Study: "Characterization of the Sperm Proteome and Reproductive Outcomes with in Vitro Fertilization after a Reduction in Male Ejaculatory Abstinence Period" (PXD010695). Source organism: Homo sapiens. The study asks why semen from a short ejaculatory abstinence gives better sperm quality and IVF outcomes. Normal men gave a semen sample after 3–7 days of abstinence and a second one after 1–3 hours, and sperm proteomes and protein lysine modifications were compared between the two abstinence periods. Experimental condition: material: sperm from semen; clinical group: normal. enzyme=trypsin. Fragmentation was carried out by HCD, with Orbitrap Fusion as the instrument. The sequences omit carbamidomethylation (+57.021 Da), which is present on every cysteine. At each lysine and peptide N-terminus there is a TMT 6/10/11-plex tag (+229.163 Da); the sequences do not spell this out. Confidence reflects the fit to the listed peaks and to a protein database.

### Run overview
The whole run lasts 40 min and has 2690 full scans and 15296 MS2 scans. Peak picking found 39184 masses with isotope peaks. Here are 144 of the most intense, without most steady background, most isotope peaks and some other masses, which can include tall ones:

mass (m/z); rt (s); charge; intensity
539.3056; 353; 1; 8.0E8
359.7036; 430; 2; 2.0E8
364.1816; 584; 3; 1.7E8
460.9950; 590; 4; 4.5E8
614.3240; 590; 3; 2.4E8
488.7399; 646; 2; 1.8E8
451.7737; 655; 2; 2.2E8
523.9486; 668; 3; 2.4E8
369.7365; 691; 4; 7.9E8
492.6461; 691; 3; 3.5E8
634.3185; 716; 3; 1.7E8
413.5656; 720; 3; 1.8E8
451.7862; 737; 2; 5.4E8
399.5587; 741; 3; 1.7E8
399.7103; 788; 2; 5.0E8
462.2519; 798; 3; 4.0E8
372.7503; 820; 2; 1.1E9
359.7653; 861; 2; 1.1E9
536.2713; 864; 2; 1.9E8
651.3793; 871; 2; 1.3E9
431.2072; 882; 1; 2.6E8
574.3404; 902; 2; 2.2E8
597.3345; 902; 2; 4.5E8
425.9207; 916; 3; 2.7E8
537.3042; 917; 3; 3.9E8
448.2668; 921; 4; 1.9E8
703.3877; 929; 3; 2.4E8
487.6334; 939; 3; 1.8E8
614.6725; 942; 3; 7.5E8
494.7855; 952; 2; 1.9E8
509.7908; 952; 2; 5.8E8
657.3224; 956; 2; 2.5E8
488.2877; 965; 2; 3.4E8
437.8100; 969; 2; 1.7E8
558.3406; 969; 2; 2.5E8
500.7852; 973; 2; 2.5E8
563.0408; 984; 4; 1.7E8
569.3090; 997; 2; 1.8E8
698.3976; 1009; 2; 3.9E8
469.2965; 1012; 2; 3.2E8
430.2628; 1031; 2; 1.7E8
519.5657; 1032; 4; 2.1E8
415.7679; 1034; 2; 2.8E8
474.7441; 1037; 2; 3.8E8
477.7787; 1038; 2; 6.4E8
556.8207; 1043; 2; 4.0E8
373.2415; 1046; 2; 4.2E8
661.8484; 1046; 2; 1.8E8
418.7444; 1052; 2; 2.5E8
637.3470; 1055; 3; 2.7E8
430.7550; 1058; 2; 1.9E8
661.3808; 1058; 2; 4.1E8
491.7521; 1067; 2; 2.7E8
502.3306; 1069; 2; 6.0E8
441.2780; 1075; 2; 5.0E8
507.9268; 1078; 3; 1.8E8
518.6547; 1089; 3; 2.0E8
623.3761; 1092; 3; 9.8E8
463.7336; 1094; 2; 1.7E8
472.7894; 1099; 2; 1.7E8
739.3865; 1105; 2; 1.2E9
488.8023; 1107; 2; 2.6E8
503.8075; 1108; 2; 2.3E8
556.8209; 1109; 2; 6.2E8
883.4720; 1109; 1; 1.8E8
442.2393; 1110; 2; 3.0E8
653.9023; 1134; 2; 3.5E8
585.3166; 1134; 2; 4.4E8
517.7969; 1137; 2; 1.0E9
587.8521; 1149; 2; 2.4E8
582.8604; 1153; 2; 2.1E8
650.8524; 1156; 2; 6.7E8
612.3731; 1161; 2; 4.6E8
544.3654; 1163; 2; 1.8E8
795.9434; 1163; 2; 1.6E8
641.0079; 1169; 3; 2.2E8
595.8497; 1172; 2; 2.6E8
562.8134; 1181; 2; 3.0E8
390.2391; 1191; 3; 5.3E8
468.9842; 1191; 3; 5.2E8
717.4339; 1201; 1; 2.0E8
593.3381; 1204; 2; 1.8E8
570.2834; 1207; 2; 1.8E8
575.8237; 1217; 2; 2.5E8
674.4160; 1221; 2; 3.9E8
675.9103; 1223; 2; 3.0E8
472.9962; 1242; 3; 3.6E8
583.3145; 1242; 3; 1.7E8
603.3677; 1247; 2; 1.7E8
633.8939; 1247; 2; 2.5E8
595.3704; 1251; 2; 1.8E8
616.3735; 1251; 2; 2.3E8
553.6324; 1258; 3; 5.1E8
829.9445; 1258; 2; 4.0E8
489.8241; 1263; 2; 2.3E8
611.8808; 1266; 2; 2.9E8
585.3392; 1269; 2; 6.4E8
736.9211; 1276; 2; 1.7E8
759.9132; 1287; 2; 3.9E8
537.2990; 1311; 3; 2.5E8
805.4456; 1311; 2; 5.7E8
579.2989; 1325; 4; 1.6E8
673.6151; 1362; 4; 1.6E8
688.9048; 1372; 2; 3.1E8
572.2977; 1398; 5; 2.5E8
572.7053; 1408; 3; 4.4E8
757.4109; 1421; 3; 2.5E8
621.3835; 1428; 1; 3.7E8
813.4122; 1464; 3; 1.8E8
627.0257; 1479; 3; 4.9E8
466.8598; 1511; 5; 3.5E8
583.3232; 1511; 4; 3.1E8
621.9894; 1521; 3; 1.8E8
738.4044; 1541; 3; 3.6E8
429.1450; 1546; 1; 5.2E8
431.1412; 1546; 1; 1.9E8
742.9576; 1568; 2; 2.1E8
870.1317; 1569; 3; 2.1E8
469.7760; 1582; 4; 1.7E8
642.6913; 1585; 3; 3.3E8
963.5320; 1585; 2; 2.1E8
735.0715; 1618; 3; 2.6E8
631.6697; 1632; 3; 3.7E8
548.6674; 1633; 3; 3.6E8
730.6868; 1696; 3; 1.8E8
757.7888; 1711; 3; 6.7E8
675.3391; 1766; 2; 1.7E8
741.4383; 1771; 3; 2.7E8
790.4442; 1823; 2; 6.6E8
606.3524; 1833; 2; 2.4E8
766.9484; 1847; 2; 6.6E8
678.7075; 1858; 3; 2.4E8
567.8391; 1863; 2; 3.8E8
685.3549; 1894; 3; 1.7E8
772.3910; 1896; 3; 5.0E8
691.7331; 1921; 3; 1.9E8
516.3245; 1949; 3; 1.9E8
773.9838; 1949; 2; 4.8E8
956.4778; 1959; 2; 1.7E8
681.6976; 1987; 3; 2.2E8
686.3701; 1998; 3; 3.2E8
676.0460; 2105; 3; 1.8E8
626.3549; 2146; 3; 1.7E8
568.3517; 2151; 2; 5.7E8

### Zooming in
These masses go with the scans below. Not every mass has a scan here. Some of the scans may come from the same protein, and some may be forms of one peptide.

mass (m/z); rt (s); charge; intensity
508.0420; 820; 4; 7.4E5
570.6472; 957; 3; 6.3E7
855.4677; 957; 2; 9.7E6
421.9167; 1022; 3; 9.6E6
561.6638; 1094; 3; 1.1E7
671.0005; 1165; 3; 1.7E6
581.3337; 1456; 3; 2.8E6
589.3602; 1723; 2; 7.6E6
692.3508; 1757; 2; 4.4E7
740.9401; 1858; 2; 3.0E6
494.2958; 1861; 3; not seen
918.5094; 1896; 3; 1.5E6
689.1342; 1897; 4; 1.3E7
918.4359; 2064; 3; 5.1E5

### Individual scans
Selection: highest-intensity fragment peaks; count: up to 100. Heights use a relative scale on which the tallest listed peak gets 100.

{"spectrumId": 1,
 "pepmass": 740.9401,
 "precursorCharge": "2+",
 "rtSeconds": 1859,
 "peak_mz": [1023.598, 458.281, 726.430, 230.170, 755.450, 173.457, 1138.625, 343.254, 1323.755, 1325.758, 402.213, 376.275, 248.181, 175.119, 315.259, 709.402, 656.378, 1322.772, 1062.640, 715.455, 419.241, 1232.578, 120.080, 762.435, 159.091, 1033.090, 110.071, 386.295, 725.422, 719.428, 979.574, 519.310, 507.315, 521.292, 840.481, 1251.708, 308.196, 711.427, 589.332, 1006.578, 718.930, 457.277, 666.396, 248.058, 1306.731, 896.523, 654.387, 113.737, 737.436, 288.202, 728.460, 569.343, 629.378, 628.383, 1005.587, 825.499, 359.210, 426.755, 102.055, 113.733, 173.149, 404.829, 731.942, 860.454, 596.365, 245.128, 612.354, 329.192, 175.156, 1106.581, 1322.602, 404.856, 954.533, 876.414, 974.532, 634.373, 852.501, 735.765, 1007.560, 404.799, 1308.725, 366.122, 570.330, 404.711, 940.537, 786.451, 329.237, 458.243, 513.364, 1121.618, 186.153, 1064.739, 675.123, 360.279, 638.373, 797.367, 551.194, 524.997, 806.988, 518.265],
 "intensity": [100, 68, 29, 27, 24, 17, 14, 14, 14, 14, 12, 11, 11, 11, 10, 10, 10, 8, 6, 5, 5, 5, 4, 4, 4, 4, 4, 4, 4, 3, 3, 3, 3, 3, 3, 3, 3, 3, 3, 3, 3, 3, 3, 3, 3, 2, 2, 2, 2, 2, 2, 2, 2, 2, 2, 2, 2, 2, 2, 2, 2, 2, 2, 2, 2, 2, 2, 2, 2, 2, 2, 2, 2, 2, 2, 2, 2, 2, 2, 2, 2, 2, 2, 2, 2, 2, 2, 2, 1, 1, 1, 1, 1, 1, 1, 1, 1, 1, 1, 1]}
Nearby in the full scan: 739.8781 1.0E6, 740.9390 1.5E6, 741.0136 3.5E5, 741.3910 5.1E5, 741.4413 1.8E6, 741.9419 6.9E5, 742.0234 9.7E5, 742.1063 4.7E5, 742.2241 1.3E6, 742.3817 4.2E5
Peak assignments:
175.119: y1 +R
419.241: y3 +PF
629.378: y5 +PL
726.430: y6 +P
825.499: y7 +V
1023.598: y9 +PT
1138.625: y10 +D
343.254: b1 +L
458.281: b2 +D
656.378: b4 +PT
755.450: b5 +V
852.501: b6 +P
1062.640: b8 +PL
402.213: y3-NH3
612.354: y5-NH3
709.402: y6-NH3
1005.587: y9-H2O
1006.578: y9-NH3
638.373: b4-H2O
737.436: b5-H2O
315.259: a1
628.383: a4
731.942: precursor-H2O^2
245.128: internal PF
308.196: internal PPL
120.080: imm(F)
230.170: whole tag
Hits:
* LDPTVPPLPFR - 0.99
From: Fatty-acid amide hydrolase 1 (FAAH, O00519)

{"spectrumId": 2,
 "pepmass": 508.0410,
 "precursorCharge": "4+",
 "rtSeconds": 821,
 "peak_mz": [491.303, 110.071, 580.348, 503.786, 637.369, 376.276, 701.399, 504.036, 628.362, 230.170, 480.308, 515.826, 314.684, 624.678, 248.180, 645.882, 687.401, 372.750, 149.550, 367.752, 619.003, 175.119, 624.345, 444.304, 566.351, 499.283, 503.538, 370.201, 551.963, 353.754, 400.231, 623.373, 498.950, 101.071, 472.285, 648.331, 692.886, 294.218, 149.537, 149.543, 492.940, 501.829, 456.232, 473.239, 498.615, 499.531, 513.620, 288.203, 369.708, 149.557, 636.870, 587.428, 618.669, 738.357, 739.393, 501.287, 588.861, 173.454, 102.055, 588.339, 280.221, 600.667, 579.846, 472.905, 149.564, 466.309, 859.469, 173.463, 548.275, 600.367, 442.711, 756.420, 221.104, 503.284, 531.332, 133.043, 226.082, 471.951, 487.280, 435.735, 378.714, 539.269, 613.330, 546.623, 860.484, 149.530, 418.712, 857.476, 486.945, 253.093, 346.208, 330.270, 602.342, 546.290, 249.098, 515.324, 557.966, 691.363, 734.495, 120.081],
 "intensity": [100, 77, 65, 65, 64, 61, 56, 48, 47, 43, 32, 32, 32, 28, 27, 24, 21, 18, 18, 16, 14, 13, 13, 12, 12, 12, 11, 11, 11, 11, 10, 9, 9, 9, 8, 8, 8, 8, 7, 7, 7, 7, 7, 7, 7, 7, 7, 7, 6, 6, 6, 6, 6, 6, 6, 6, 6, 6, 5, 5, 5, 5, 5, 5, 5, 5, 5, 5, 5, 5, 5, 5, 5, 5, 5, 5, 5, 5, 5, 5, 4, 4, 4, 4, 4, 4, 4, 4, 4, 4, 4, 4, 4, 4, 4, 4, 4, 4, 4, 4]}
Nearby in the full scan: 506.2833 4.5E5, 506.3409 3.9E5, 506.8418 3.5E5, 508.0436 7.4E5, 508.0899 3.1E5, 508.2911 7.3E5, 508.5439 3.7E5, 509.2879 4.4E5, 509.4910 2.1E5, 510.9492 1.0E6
Peak assignments:
376.276: y1 +K
491.303: y2 +D
628.362: y3 +H
314.684: y3^2
756.420: y4 +Q
378.714: y4^2
435.735: y5^2 +N
648.331: y9^2
587.428: b1 +K
294.218: b1^2
734.495: b2 +F
367.752: b2^2
480.308: b4^2 +PQ
515.826: b5^2 +A
580.348: b6^2 +E
637.369: b7^2 +N
701.399: b8^2 +Q
513.620: b9^3 +H
551.963: b10^3 +D
739.393: y4-NH3
369.708: y4-H2O^2
370.201: y4-NH3^2
692.886: b8-NH3^2
503.538: precursor-H2O^4
503.786: precursor-NH3^4
253.093: internal HD
101.071: imm(Q)
102.055: imm(E)
110.071: imm(H)
120.081: imm(F)
230.170: whole tag
504.036: precursor-NH3^4 13C
Hits:
* KFPQAENQHDK - 0.99
From: Protein diaphanous homolog 2 (DIAPH2, O60879)

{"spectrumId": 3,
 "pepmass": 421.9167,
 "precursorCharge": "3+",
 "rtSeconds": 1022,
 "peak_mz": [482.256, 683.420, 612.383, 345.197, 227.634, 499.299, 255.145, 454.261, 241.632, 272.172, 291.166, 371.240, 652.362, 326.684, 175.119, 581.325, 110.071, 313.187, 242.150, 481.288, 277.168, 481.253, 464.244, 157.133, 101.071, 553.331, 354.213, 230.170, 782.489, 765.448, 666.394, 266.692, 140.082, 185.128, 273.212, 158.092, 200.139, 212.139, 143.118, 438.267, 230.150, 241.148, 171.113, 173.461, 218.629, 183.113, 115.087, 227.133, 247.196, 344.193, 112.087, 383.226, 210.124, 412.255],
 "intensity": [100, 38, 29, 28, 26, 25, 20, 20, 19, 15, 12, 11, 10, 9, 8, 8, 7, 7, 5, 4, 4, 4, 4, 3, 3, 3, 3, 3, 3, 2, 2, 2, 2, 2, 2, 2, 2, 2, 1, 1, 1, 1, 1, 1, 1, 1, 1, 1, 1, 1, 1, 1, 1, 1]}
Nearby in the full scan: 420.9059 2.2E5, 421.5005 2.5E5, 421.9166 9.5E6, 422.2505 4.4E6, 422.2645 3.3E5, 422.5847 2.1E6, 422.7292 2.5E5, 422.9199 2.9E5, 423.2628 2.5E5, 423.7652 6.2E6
Peak assignments:
175.119: y1 +R
272.172: y2 +P
371.240: y3 +V
499.299: y4 +Q
612.383: y5 +L
683.420: y6 +A
782.489: y7 +V
345.197: b1 +D
482.256: b2 +H
241.632: b2^2
581.325: b3 +V
291.166: b3^2
652.362: b4 +A
326.684: b4^2
765.448: b5 +L
383.226: b5^2
158.092: y1-NH3
255.145: y2-NH3
354.213: y3-NH3
481.288: y4-H2O
666.394: y6-NH3
464.244: b2-H2O
454.261: a2
553.331: a3
143.118: internal VA-CO
157.133: internal AL-CO
171.113: internal VA
185.128: internal AL
242.150: internal LQ
313.187: internal ALQ
412.255: internal VALQ
101.071: imm(Q)
110.071: imm(H)
112.087: imm(R-NH3)
230.170: whole tag
Hits:
* DHVALQVPR - 0.99
From: Protein chibby homolog 2 (CBY2, Q8NA61)

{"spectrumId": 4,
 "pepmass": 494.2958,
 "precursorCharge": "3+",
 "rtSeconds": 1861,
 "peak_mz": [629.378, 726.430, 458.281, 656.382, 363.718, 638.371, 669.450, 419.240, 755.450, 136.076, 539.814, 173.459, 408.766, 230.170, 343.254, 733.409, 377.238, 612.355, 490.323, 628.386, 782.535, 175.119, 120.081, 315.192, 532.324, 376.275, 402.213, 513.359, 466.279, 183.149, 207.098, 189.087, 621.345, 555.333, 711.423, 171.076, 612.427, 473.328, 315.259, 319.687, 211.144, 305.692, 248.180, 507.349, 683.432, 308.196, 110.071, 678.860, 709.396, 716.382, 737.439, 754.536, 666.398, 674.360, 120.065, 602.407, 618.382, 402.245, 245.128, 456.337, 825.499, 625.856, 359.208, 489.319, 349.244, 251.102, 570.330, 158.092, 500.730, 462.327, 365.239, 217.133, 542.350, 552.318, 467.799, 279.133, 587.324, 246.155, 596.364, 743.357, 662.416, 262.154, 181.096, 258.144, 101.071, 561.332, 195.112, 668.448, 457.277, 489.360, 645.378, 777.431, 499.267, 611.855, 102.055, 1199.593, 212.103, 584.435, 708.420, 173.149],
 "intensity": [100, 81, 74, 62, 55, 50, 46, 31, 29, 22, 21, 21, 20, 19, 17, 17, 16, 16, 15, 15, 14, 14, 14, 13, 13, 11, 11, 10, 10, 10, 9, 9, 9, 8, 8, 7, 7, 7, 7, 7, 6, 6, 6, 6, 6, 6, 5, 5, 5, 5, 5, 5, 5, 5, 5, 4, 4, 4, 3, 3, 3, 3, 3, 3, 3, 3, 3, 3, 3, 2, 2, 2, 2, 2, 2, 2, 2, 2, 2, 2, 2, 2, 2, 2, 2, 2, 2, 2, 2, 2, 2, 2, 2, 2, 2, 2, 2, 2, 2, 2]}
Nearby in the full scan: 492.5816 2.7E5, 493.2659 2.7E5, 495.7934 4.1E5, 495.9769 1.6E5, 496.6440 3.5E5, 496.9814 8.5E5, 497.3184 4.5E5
The same neutral mass as scan 1, at another charge and at about the same time. Shared peaks include that scan's b2, b4, b5, y1, y3, y5, y6 and y7.
Peak assignments:
175.119: y1 +R
419.240: y3 +PF
532.324: y4 +L
629.378: y5 +P
315.192: y5^2
726.430: y6 +P
363.718: y6^2
825.499: y7 +V
343.254: b1 +L
458.281: b2 +D
555.333: b3 +P
656.382: b4 +T
755.450: b5 +V
158.092: y1-NH3
402.213: y3-NH3
612.355: y5-NH3
638.371: b4-H2O
737.439: b5-H2O
315.259: a1
628.386: a4
183.149: internal PL-CO
195.112: internal PP
211.144: internal PL
217.133: internal PF-CO
245.128: internal PF
308.196: internal PPL
552.318: internal PPLPF
120.081: imm(F)
230.170: whole tag
Hits:
* LDPTVPPLPFR - 0.99
From: Fatty-acid amide hydrolase 1 (FAAH, O00519)

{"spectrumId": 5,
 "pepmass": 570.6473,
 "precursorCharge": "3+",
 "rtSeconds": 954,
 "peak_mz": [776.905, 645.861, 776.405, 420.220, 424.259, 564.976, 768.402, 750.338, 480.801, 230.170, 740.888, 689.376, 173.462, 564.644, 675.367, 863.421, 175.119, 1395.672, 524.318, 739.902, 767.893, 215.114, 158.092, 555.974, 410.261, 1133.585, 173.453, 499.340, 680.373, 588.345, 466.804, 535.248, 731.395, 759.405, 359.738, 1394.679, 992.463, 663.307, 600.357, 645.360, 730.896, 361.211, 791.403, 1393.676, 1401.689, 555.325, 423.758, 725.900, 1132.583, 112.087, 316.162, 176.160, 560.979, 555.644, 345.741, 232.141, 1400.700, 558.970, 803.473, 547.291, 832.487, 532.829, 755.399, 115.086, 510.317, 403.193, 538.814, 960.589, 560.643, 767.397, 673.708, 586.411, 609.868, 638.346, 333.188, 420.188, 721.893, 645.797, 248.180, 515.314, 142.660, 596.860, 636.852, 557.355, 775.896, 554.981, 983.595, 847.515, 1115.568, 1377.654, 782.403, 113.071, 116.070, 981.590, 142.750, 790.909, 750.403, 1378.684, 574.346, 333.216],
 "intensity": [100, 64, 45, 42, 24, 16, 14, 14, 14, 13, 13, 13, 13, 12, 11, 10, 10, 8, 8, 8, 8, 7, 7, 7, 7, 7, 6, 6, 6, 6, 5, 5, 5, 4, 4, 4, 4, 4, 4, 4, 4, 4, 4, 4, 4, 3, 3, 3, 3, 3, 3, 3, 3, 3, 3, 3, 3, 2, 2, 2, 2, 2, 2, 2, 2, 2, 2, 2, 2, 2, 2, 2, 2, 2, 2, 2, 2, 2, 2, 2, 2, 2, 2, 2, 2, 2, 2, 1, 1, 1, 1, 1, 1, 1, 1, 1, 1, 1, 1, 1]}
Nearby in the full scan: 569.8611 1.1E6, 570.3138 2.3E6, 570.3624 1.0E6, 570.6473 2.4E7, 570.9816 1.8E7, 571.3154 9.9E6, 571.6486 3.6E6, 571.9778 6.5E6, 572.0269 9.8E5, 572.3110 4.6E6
Peak assignments:
175.119: y1 +R
232.141: y2 +G
333.188: y3 +T
420.220: y4 +S
535.248: y5 +D
663.307: y6 +Q
750.338: y7 +S
863.421: y8 +L
992.463: y9 +E
675.367: y10^2 +K
361.211: b1 +M
359.738: b2^2 +K
847.515: b3 +E
424.259: b3^2
960.589: b4 +L
480.801: b4^2
524.318: b5^2 +S
588.345: b6^2 +Q
645.861: b7^2 +D
689.376: b8^2 +S
739.902: b9^2 +T
158.092: y1-NH3
215.114: y2-NH3
316.162: y3-NH3
403.193: y4-NH3
515.314: b5-H2O^2
636.852: b7-H2O^2
680.373: b8-H2O^2
730.896: b9-H2O^2
759.405: b10-H2O^2
333.216: a1
564.644: precursor-H2O^3
564.976: precursor-NH3^3
112.087: imm(R-NH3)
230.170: whole tag
731.395: b9-H2O^2 13C
Hits:
* MKELSQDSTGR - 0.99
From: Spermine synthase (SMS, P52788)

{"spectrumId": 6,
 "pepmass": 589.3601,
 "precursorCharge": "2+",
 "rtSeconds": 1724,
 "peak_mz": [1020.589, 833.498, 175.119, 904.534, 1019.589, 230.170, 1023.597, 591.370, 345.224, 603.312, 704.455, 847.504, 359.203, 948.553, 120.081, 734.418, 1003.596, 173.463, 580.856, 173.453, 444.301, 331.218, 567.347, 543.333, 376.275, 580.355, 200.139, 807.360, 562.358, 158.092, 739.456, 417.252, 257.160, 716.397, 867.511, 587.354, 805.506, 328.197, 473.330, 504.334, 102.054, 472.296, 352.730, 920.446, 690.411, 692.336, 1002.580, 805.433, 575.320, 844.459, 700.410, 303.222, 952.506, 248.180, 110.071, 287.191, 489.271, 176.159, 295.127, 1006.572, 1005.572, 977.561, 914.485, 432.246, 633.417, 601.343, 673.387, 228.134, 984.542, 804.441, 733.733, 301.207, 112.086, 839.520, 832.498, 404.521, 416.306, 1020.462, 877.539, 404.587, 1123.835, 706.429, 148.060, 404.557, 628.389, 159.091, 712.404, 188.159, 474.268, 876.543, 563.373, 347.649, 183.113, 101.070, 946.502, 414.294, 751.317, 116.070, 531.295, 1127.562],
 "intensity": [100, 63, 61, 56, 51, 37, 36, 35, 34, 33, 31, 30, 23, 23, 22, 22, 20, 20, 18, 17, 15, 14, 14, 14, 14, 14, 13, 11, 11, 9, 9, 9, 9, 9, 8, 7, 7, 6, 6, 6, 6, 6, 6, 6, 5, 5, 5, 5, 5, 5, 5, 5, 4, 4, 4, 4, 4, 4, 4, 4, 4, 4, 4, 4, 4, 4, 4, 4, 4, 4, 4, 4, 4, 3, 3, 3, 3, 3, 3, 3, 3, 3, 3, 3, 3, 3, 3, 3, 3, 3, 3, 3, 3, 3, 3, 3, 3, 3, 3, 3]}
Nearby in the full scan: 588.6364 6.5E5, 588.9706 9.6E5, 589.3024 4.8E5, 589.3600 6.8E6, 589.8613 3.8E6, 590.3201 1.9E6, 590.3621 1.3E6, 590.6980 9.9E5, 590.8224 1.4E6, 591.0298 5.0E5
Peak assignments:
175.119: y1 +R
345.224: y3 +AV
474.268: y4 +E
587.354: y5 +L
734.418: y6 +F
847.504: y7 +L
331.218: b1 +T
444.301: b2 +L
591.370: b3 +F
704.455: b4 +L
833.498: b5 +E
904.534: b6 +A
1003.596: b7 +V
158.092: y1-NH3
257.160: y2-NH3
328.197: y3-NH3
359.203: y6-NH3^2
303.222: a1
416.306: a2
563.373: a3
805.506: a5
876.543: a6
580.355: precursor-H2O^2
102.054: imm(E)
112.086: imm(R-NH3)
120.081: imm(F)
230.170: whole tag
580.856: precursor-H2O^2 13C
Hits:
* TLFLEAVR - 0.99
From: Protein diaphanous homolog 2 (DIAPH2, O60879)
Probable co-eluting peptide: AMGNLQIDFADPSR (3+, m/z 588.64): b2 432.246, b3 489.271, b4 603.312, y6 692.336, b5 716.397, y7 807.360, b6 844.459, y8 920.446

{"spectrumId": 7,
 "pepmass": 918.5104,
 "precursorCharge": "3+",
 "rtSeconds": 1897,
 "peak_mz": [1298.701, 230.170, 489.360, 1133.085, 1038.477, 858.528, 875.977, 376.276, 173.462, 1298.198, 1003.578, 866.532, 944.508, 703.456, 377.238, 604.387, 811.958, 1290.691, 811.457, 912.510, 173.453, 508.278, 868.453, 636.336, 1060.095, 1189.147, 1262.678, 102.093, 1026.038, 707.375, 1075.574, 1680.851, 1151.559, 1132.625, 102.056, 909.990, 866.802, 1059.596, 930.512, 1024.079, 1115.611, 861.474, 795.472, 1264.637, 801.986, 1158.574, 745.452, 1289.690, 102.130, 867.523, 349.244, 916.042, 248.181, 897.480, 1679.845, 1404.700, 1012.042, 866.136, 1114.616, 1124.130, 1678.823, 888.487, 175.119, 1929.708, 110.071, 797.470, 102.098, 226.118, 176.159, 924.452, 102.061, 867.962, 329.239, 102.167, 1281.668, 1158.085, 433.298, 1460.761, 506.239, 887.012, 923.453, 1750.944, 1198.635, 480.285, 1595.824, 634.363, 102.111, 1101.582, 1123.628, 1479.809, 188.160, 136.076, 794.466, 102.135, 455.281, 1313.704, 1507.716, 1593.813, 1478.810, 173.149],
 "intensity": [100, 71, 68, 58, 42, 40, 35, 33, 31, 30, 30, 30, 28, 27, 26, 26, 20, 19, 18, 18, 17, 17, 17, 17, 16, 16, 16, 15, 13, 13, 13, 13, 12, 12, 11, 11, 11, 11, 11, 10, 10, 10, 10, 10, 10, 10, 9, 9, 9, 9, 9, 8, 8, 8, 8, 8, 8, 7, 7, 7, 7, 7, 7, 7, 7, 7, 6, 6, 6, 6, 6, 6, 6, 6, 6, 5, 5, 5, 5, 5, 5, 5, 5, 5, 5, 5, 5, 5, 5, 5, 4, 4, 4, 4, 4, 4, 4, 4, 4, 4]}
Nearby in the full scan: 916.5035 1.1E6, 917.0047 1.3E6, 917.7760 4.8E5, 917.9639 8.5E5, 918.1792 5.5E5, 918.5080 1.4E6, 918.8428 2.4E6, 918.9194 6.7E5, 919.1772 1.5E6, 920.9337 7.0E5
Peak assignments:
376.276: y1 +K
489.360: y2 +L
604.387: y3 +D
703.456: y4 +V
1003.578: y6 +HY
1132.625: y7 +E
801.986: y9^2 +LK
858.528: y10^2 +L
916.042: y11^2 +D
1024.079: y13^2 +SE
1059.596: y14^2 +A
1123.628: y15^2 +Q
1189.147: y16^2 +M
377.238: b1 +F
508.278: b2 +M
636.336: b3 +Q
707.375: b4 +A
923.453: b6 +SE
1038.477: b7 +D
1151.559: b8 +L
1264.637: b9 +L
811.457: b10^2 +K
1750.944: b11 +E
875.977: b11^2
944.508: b12^2 +H
1026.038: b13^2 +Y
1075.574: b14^2 +V
1133.085: b15^2 +D
1114.616: y7-H2O
349.244: a1
480.285: a2
912.510: precursor-H2O^3
102.056: imm(E)
110.071: imm(H)
136.076: imm(Y)
230.170: whole tag
811.958: b10^2 13C
1060.095: y14^2 13C
1115.611: y7-H2O 13C
1124.130: y15^2 13C
Hits:
* FMQASEDLLKEHYVDLK - 0.99
From: Isoform 3 of Nucleoside diphosphate kinase B (NME2, P22392-2) (or a close relative)

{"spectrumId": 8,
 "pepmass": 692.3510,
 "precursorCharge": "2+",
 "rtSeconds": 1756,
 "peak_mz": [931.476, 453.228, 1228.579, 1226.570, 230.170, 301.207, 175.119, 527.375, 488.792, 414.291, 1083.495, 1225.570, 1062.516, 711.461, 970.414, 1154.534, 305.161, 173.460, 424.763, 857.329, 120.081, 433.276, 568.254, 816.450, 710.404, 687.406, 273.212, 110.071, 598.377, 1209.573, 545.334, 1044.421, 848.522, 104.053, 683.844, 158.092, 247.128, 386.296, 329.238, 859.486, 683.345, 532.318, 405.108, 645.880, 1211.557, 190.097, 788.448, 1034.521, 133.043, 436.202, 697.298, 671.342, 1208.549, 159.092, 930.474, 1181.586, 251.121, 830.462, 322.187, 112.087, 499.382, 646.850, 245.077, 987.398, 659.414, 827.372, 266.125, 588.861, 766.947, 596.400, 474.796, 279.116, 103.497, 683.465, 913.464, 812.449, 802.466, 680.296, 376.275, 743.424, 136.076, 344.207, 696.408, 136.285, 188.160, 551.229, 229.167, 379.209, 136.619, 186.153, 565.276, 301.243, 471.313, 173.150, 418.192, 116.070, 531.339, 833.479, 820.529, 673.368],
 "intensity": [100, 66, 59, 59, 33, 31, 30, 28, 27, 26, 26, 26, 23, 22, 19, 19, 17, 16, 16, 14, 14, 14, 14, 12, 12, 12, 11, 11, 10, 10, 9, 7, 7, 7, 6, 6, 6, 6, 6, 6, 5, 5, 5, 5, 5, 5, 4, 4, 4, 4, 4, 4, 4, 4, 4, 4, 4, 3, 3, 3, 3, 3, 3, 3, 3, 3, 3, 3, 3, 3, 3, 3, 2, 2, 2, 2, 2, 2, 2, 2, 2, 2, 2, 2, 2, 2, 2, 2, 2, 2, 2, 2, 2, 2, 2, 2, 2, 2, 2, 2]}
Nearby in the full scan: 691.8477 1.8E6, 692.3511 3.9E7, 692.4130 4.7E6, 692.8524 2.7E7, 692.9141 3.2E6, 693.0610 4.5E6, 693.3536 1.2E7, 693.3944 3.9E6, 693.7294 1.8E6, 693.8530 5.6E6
Peak assignments:
175.119: y1 +R
322.187: y2 +F
453.228: y3 +M
568.254: y4 +D
697.298: y5 +E
857.329: y6 +C
970.414: y7 +L
1083.495: y8 +L
301.207: b1 +A
414.291: b2 +L
527.375: b3 +L
687.406: b4 +C
816.450: b5 +E
931.476: b6 +D
1062.516: b7 +M
158.092: y1-NH3
305.161: y2-NH3
436.202: y3-NH3
551.229: y4-NH3
913.464: b6-H2O
273.212: a1
386.296: a2
499.382: a3
659.414: a4
788.448: a5
1034.521: a7
683.345: precursor-H2O^2
683.844: precursor-NH3^2
245.077: internal ED
251.121: internal MF-CO
279.116: internal MF
405.108: internal CED
104.053: imm(M)
112.087: imm(R-NH3)
120.081: imm(F)
133.043: imm(C(cam))
230.170: whole tag
Hits:
* ALLCEDMFR - 0.99
From: Fatty-acid amide hydrolase 1 (FAAH, O00519)

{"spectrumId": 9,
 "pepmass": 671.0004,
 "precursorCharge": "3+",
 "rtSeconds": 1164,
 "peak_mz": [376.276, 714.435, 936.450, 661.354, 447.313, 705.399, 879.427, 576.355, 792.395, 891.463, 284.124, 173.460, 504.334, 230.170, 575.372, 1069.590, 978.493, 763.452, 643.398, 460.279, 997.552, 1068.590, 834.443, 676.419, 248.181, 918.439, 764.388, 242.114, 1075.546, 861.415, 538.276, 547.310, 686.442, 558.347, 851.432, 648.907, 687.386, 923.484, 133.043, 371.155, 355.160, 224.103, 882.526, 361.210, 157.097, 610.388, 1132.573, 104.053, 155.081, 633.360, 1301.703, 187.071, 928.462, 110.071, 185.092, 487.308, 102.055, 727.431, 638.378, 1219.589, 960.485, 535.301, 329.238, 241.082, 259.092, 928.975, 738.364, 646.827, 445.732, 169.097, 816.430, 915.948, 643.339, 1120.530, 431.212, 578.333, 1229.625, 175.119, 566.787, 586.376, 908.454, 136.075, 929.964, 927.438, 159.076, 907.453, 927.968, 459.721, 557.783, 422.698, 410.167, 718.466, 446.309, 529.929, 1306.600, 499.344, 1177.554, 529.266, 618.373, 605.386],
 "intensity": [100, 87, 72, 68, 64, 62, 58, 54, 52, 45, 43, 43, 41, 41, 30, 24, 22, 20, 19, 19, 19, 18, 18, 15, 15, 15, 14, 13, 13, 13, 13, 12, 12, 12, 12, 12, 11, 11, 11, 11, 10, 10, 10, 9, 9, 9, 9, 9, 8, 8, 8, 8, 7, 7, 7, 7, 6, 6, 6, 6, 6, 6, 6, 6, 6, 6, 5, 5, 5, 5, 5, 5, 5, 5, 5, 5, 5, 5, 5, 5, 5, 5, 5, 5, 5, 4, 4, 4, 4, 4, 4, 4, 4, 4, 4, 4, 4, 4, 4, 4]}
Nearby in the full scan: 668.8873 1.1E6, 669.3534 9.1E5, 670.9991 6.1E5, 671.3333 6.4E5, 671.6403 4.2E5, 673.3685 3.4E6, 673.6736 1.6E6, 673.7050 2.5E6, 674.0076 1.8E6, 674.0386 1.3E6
Peak assignments:
376.276: y1 +K
447.313: y2 +A
576.355: y3 +E
705.399: y4 +E
834.443: y5 +E
891.463: y6 +G
978.493: y7 +S
1075.546: y8 +P
538.276: y8^2
1132.573: y9 +G
566.787: y9^2
1219.589: y10 +S
361.210: b1 +M
460.279: b2 +V
547.310: b3 +S
661.354: b4 +N
792.395: b5 +M
879.427: b6 +S
936.450: b7 +G
1120.530: b9 +PS
1177.554: b10 +G
1306.600: b11 +E
558.347: y3-H2O
687.386: y4-H2O
816.430: y5-H2O
960.485: y7-H2O
529.266: y8-H2O^2
557.783: y9-H2O^2
643.339: b4-H2O
861.415: b6-H2O
918.439: b7-H2O
633.360: a4
851.432: a6
908.454: a7
155.081: internal GP
157.097: internal PS-CO
159.076: internal GE-CO
185.092: internal PS
187.071: internal GE
224.103: internal SGP-H2O
241.082: internal EE-H2O
242.114: internal SGP
259.092: internal EE
371.155: internal PSGE
102.055: imm(E)
104.053: imm(M)
230.170: whole tag
Hits:
* MVSNMSGPSGEEEAK - 0.99
From: Protein chibby homolog 2 (CBY2, Q8NA61)

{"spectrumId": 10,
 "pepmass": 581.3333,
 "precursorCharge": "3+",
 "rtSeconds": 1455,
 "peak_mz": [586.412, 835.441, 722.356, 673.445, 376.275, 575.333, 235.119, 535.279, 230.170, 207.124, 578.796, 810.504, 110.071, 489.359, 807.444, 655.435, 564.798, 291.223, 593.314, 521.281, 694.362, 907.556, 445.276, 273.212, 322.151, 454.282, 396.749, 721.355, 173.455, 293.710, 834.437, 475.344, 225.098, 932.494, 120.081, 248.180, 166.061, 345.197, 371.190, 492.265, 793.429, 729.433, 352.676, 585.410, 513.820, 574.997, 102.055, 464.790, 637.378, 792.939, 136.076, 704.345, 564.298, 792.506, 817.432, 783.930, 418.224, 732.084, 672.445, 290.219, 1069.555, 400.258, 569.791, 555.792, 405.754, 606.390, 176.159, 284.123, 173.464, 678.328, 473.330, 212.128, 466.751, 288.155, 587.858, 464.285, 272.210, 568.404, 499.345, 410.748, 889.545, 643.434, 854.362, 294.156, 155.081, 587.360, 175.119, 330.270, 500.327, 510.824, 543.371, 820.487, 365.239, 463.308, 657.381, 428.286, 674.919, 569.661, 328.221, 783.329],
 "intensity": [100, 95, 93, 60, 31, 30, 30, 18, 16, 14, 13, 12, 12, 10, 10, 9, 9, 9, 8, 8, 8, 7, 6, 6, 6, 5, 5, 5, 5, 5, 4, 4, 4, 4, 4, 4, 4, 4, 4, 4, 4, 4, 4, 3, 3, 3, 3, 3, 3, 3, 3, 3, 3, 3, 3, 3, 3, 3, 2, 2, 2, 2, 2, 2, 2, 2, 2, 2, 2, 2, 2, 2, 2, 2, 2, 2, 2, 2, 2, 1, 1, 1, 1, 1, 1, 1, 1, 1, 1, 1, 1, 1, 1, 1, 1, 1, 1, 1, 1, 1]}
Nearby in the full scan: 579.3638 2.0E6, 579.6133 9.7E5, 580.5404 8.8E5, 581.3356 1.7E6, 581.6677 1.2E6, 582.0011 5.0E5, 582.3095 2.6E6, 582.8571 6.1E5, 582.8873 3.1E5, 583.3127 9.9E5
Peak assignments:
376.275: y1 +K
489.359: y2 +L
586.412: y3 +P
293.710: y3^2
673.445: y4 +S
810.504: y5 +H
405.754: y5^2
907.556: y6 +P
454.282: y6^2
510.824: y7^2 +L
345.197: b1 +D
492.265: b2 +F
593.314: b3 +T
722.356: b4 +E
835.441: b5 +L
932.494: b6 +P
1069.555: b7 +H
535.279: b7^2
578.796: b8^2 +S
568.404: y3-H2O
655.435: y4-H2O
328.221: y4-H2O^2
396.749: y5-H2O^2
889.545: y6-H2O
445.276: y6-H2O^2
704.345: b4-H2O
817.432: b5-H2O
569.791: b8-H2O^2
694.362: a4
807.444: a5
575.333: precursor-H2O^3
207.124: internal PH-CO
225.098: internal HS
235.119: internal PH
322.151: internal PHS
102.055: imm(E)
110.071: imm(H)
120.081: imm(F)
230.170: whole tag
Hits:
* DFTELPHSPLK - 0.99
From: WD repeat, SAM and U-box domain-containing protein 1 (WDSUB1, Q8N9V3)

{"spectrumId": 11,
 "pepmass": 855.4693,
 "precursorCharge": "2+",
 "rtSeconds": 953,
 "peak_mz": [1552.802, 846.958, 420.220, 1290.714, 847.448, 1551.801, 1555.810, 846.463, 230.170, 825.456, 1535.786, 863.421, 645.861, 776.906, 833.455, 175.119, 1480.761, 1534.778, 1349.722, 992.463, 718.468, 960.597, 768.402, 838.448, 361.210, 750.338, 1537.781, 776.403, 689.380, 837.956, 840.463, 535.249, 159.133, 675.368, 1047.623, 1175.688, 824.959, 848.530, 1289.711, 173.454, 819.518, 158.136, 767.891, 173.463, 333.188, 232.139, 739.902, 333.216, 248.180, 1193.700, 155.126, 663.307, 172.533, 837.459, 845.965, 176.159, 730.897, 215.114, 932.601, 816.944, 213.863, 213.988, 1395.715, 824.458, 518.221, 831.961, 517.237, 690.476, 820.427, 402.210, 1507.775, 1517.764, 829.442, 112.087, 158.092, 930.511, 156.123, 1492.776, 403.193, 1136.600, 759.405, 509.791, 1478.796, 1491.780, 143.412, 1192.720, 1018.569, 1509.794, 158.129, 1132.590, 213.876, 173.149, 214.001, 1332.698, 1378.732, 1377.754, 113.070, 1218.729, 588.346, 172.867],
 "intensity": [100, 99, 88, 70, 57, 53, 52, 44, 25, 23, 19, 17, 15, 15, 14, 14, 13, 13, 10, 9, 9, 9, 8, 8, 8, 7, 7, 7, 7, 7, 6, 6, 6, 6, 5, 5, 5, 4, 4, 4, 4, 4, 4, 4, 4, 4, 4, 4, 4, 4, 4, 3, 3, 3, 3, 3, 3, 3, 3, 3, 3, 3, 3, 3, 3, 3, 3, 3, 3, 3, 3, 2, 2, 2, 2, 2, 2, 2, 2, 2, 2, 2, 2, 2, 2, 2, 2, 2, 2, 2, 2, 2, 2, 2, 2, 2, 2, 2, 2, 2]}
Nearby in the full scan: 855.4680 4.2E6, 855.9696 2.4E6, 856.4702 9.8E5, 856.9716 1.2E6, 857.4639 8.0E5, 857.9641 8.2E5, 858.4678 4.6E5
The same neutral mass as scan 5, at another charge and at about the same time. Shared peaks include scan 5's y3, y4, y5, y6, y7, y8, y9 and y10^2.
Peak assignments:
175.119: y1 +R
232.139: y2 +G
333.188: y3 +T
420.220: y4 +S
535.249: y5 +D
663.307: y6 +Q
750.338: y7 +S
863.421: y8 +L
992.463: y9 +E
1349.722: y10 +K
675.368: y10^2
361.210: b1 +M
718.468: b2 +K
960.597: b4 +EL
1047.623: b5 +S
1175.688: b6 +Q
588.346: b6^2
1290.714: b7 +D
645.861: b7^2
1377.754: b8 +S
689.380: b8^2
1478.796: b9 +T
739.902: b9^2
768.402: b10^2 +G
158.092: y1-NH3
215.114: y2-NH3
402.210: y4-H2O
403.193: y4-NH3
517.237: y5-H2O
518.221: y5-NH3
1332.698: y10-NH3
730.897: b9-H2O^2
759.405: b10-H2O^2
333.216: a1
690.476: a2
819.518: a3
932.601: a4
846.463: precursor-H2O^2
846.958: precursor-NH3^2
112.087: imm(R-NH3)
230.170: whole tag
Hits:
* MKELSQDSTGR - 0.99
From: Spermine synthase (SMS, P52788)

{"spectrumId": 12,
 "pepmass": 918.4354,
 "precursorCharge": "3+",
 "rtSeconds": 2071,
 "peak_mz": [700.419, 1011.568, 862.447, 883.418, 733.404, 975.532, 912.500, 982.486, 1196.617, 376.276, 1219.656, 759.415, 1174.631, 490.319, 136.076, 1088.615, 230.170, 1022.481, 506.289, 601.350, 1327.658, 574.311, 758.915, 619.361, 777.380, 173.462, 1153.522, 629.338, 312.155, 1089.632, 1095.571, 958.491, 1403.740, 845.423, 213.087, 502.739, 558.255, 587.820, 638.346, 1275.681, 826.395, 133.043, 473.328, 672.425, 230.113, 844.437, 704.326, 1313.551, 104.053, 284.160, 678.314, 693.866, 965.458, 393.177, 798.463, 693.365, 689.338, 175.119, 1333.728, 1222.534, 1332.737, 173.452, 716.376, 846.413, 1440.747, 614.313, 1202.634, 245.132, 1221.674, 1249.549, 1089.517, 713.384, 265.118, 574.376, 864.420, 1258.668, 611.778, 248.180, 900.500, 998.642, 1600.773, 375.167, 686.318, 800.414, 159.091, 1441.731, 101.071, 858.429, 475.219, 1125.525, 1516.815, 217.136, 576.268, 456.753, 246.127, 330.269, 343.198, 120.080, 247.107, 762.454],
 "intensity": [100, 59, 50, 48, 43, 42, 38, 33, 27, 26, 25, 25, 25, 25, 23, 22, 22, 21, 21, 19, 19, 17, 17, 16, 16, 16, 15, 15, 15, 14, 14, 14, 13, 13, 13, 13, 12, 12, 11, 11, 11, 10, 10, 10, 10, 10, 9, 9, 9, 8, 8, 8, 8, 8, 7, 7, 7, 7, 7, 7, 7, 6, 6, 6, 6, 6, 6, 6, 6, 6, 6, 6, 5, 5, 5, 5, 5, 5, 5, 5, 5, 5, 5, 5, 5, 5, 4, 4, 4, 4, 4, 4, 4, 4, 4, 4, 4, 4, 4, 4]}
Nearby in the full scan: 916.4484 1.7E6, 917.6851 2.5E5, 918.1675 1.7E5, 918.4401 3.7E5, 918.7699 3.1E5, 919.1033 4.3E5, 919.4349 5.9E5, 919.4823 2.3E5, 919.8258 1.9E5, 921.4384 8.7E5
Peak assignments:
175.119: y1 +R
574.311: y4 +NWV
689.338: y5 +D
826.395: y6 +H
883.418: y7 +G
982.486: y8 +V
1095.571: y9 +L
1196.617: y10 +T
1327.658: y11 +M
1440.747: y12 +L
1600.773: y13 +C
678.314: b3 +M[Oxidation]WD
777.380: b4 +V
864.420: b5 +S
965.458: b6 +T
1022.481: b7 +G
1153.522: b8 +M
1313.551: b9 +C
614.313: b3-CH4SO
713.384: b4-CH4SO
800.414: b5-CH4SO
1089.517: b8-CH4SO
1249.549: b9-CH4SO
1125.525: a8
104.053: imm(M)
133.043: imm(C(cam))
159.091: imm(W)
230.170: whole tag
Hits:
* M[Oxidation]WDVSTGMCLMTLVGHDNWVR - 0.99
From: Platelet-activating factor acetylhydrolase IB subunit beta (PAFAH1B1, P43034)

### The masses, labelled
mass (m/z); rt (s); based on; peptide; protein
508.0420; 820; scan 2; KFPQAENQHDK; DIAPH2
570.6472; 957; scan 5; MKELSQDSTGR; SMS
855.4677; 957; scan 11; MKELSQDSTGR; SMS
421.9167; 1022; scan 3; DHVALQVPR; CBY2
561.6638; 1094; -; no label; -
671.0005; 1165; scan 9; MVSNMSGPSGEEEAK; CBY2
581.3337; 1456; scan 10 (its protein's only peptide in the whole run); DFTELPHSPLK; WDSUB1 (rests on one peptide)
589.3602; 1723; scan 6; TLFLEAVR; DIAPH2
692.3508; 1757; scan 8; ALLCEDMFR; FAAH
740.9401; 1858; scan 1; LDPTVPPLPFR; FAAH
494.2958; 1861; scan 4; LDPTVPPLPFR; FAAH
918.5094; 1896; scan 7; FMQASEDLLKEHYVDLK; NME2 (or a close relative)
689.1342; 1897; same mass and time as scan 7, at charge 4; FMQASEDLLKEHYVDLK; NME2 (or a close relative)
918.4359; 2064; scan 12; M[Oxidation]WDVSTGMCLMTLVGHDNWVR; PAFAH1B1

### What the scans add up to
- Scans 1, 4 and 8: 2 peptides of Fatty-acid amide hydrolase 1 (FAAH, O00519). These scans cover residues 296-315 of its 579 residues.
- Scans 2 and 6: 2 peptides of Protein diaphanous homolog 2 (DIAPH2, O60879). These scans cover residues 932-942 and 1000-1007 of its 1101 residues.
- Scans 3 and 9: 2 peptides of Protein chibby homolog 2 (CBY2, Q8NA61). These scans cover residues 232-240 and 330-344 of its 448 residues.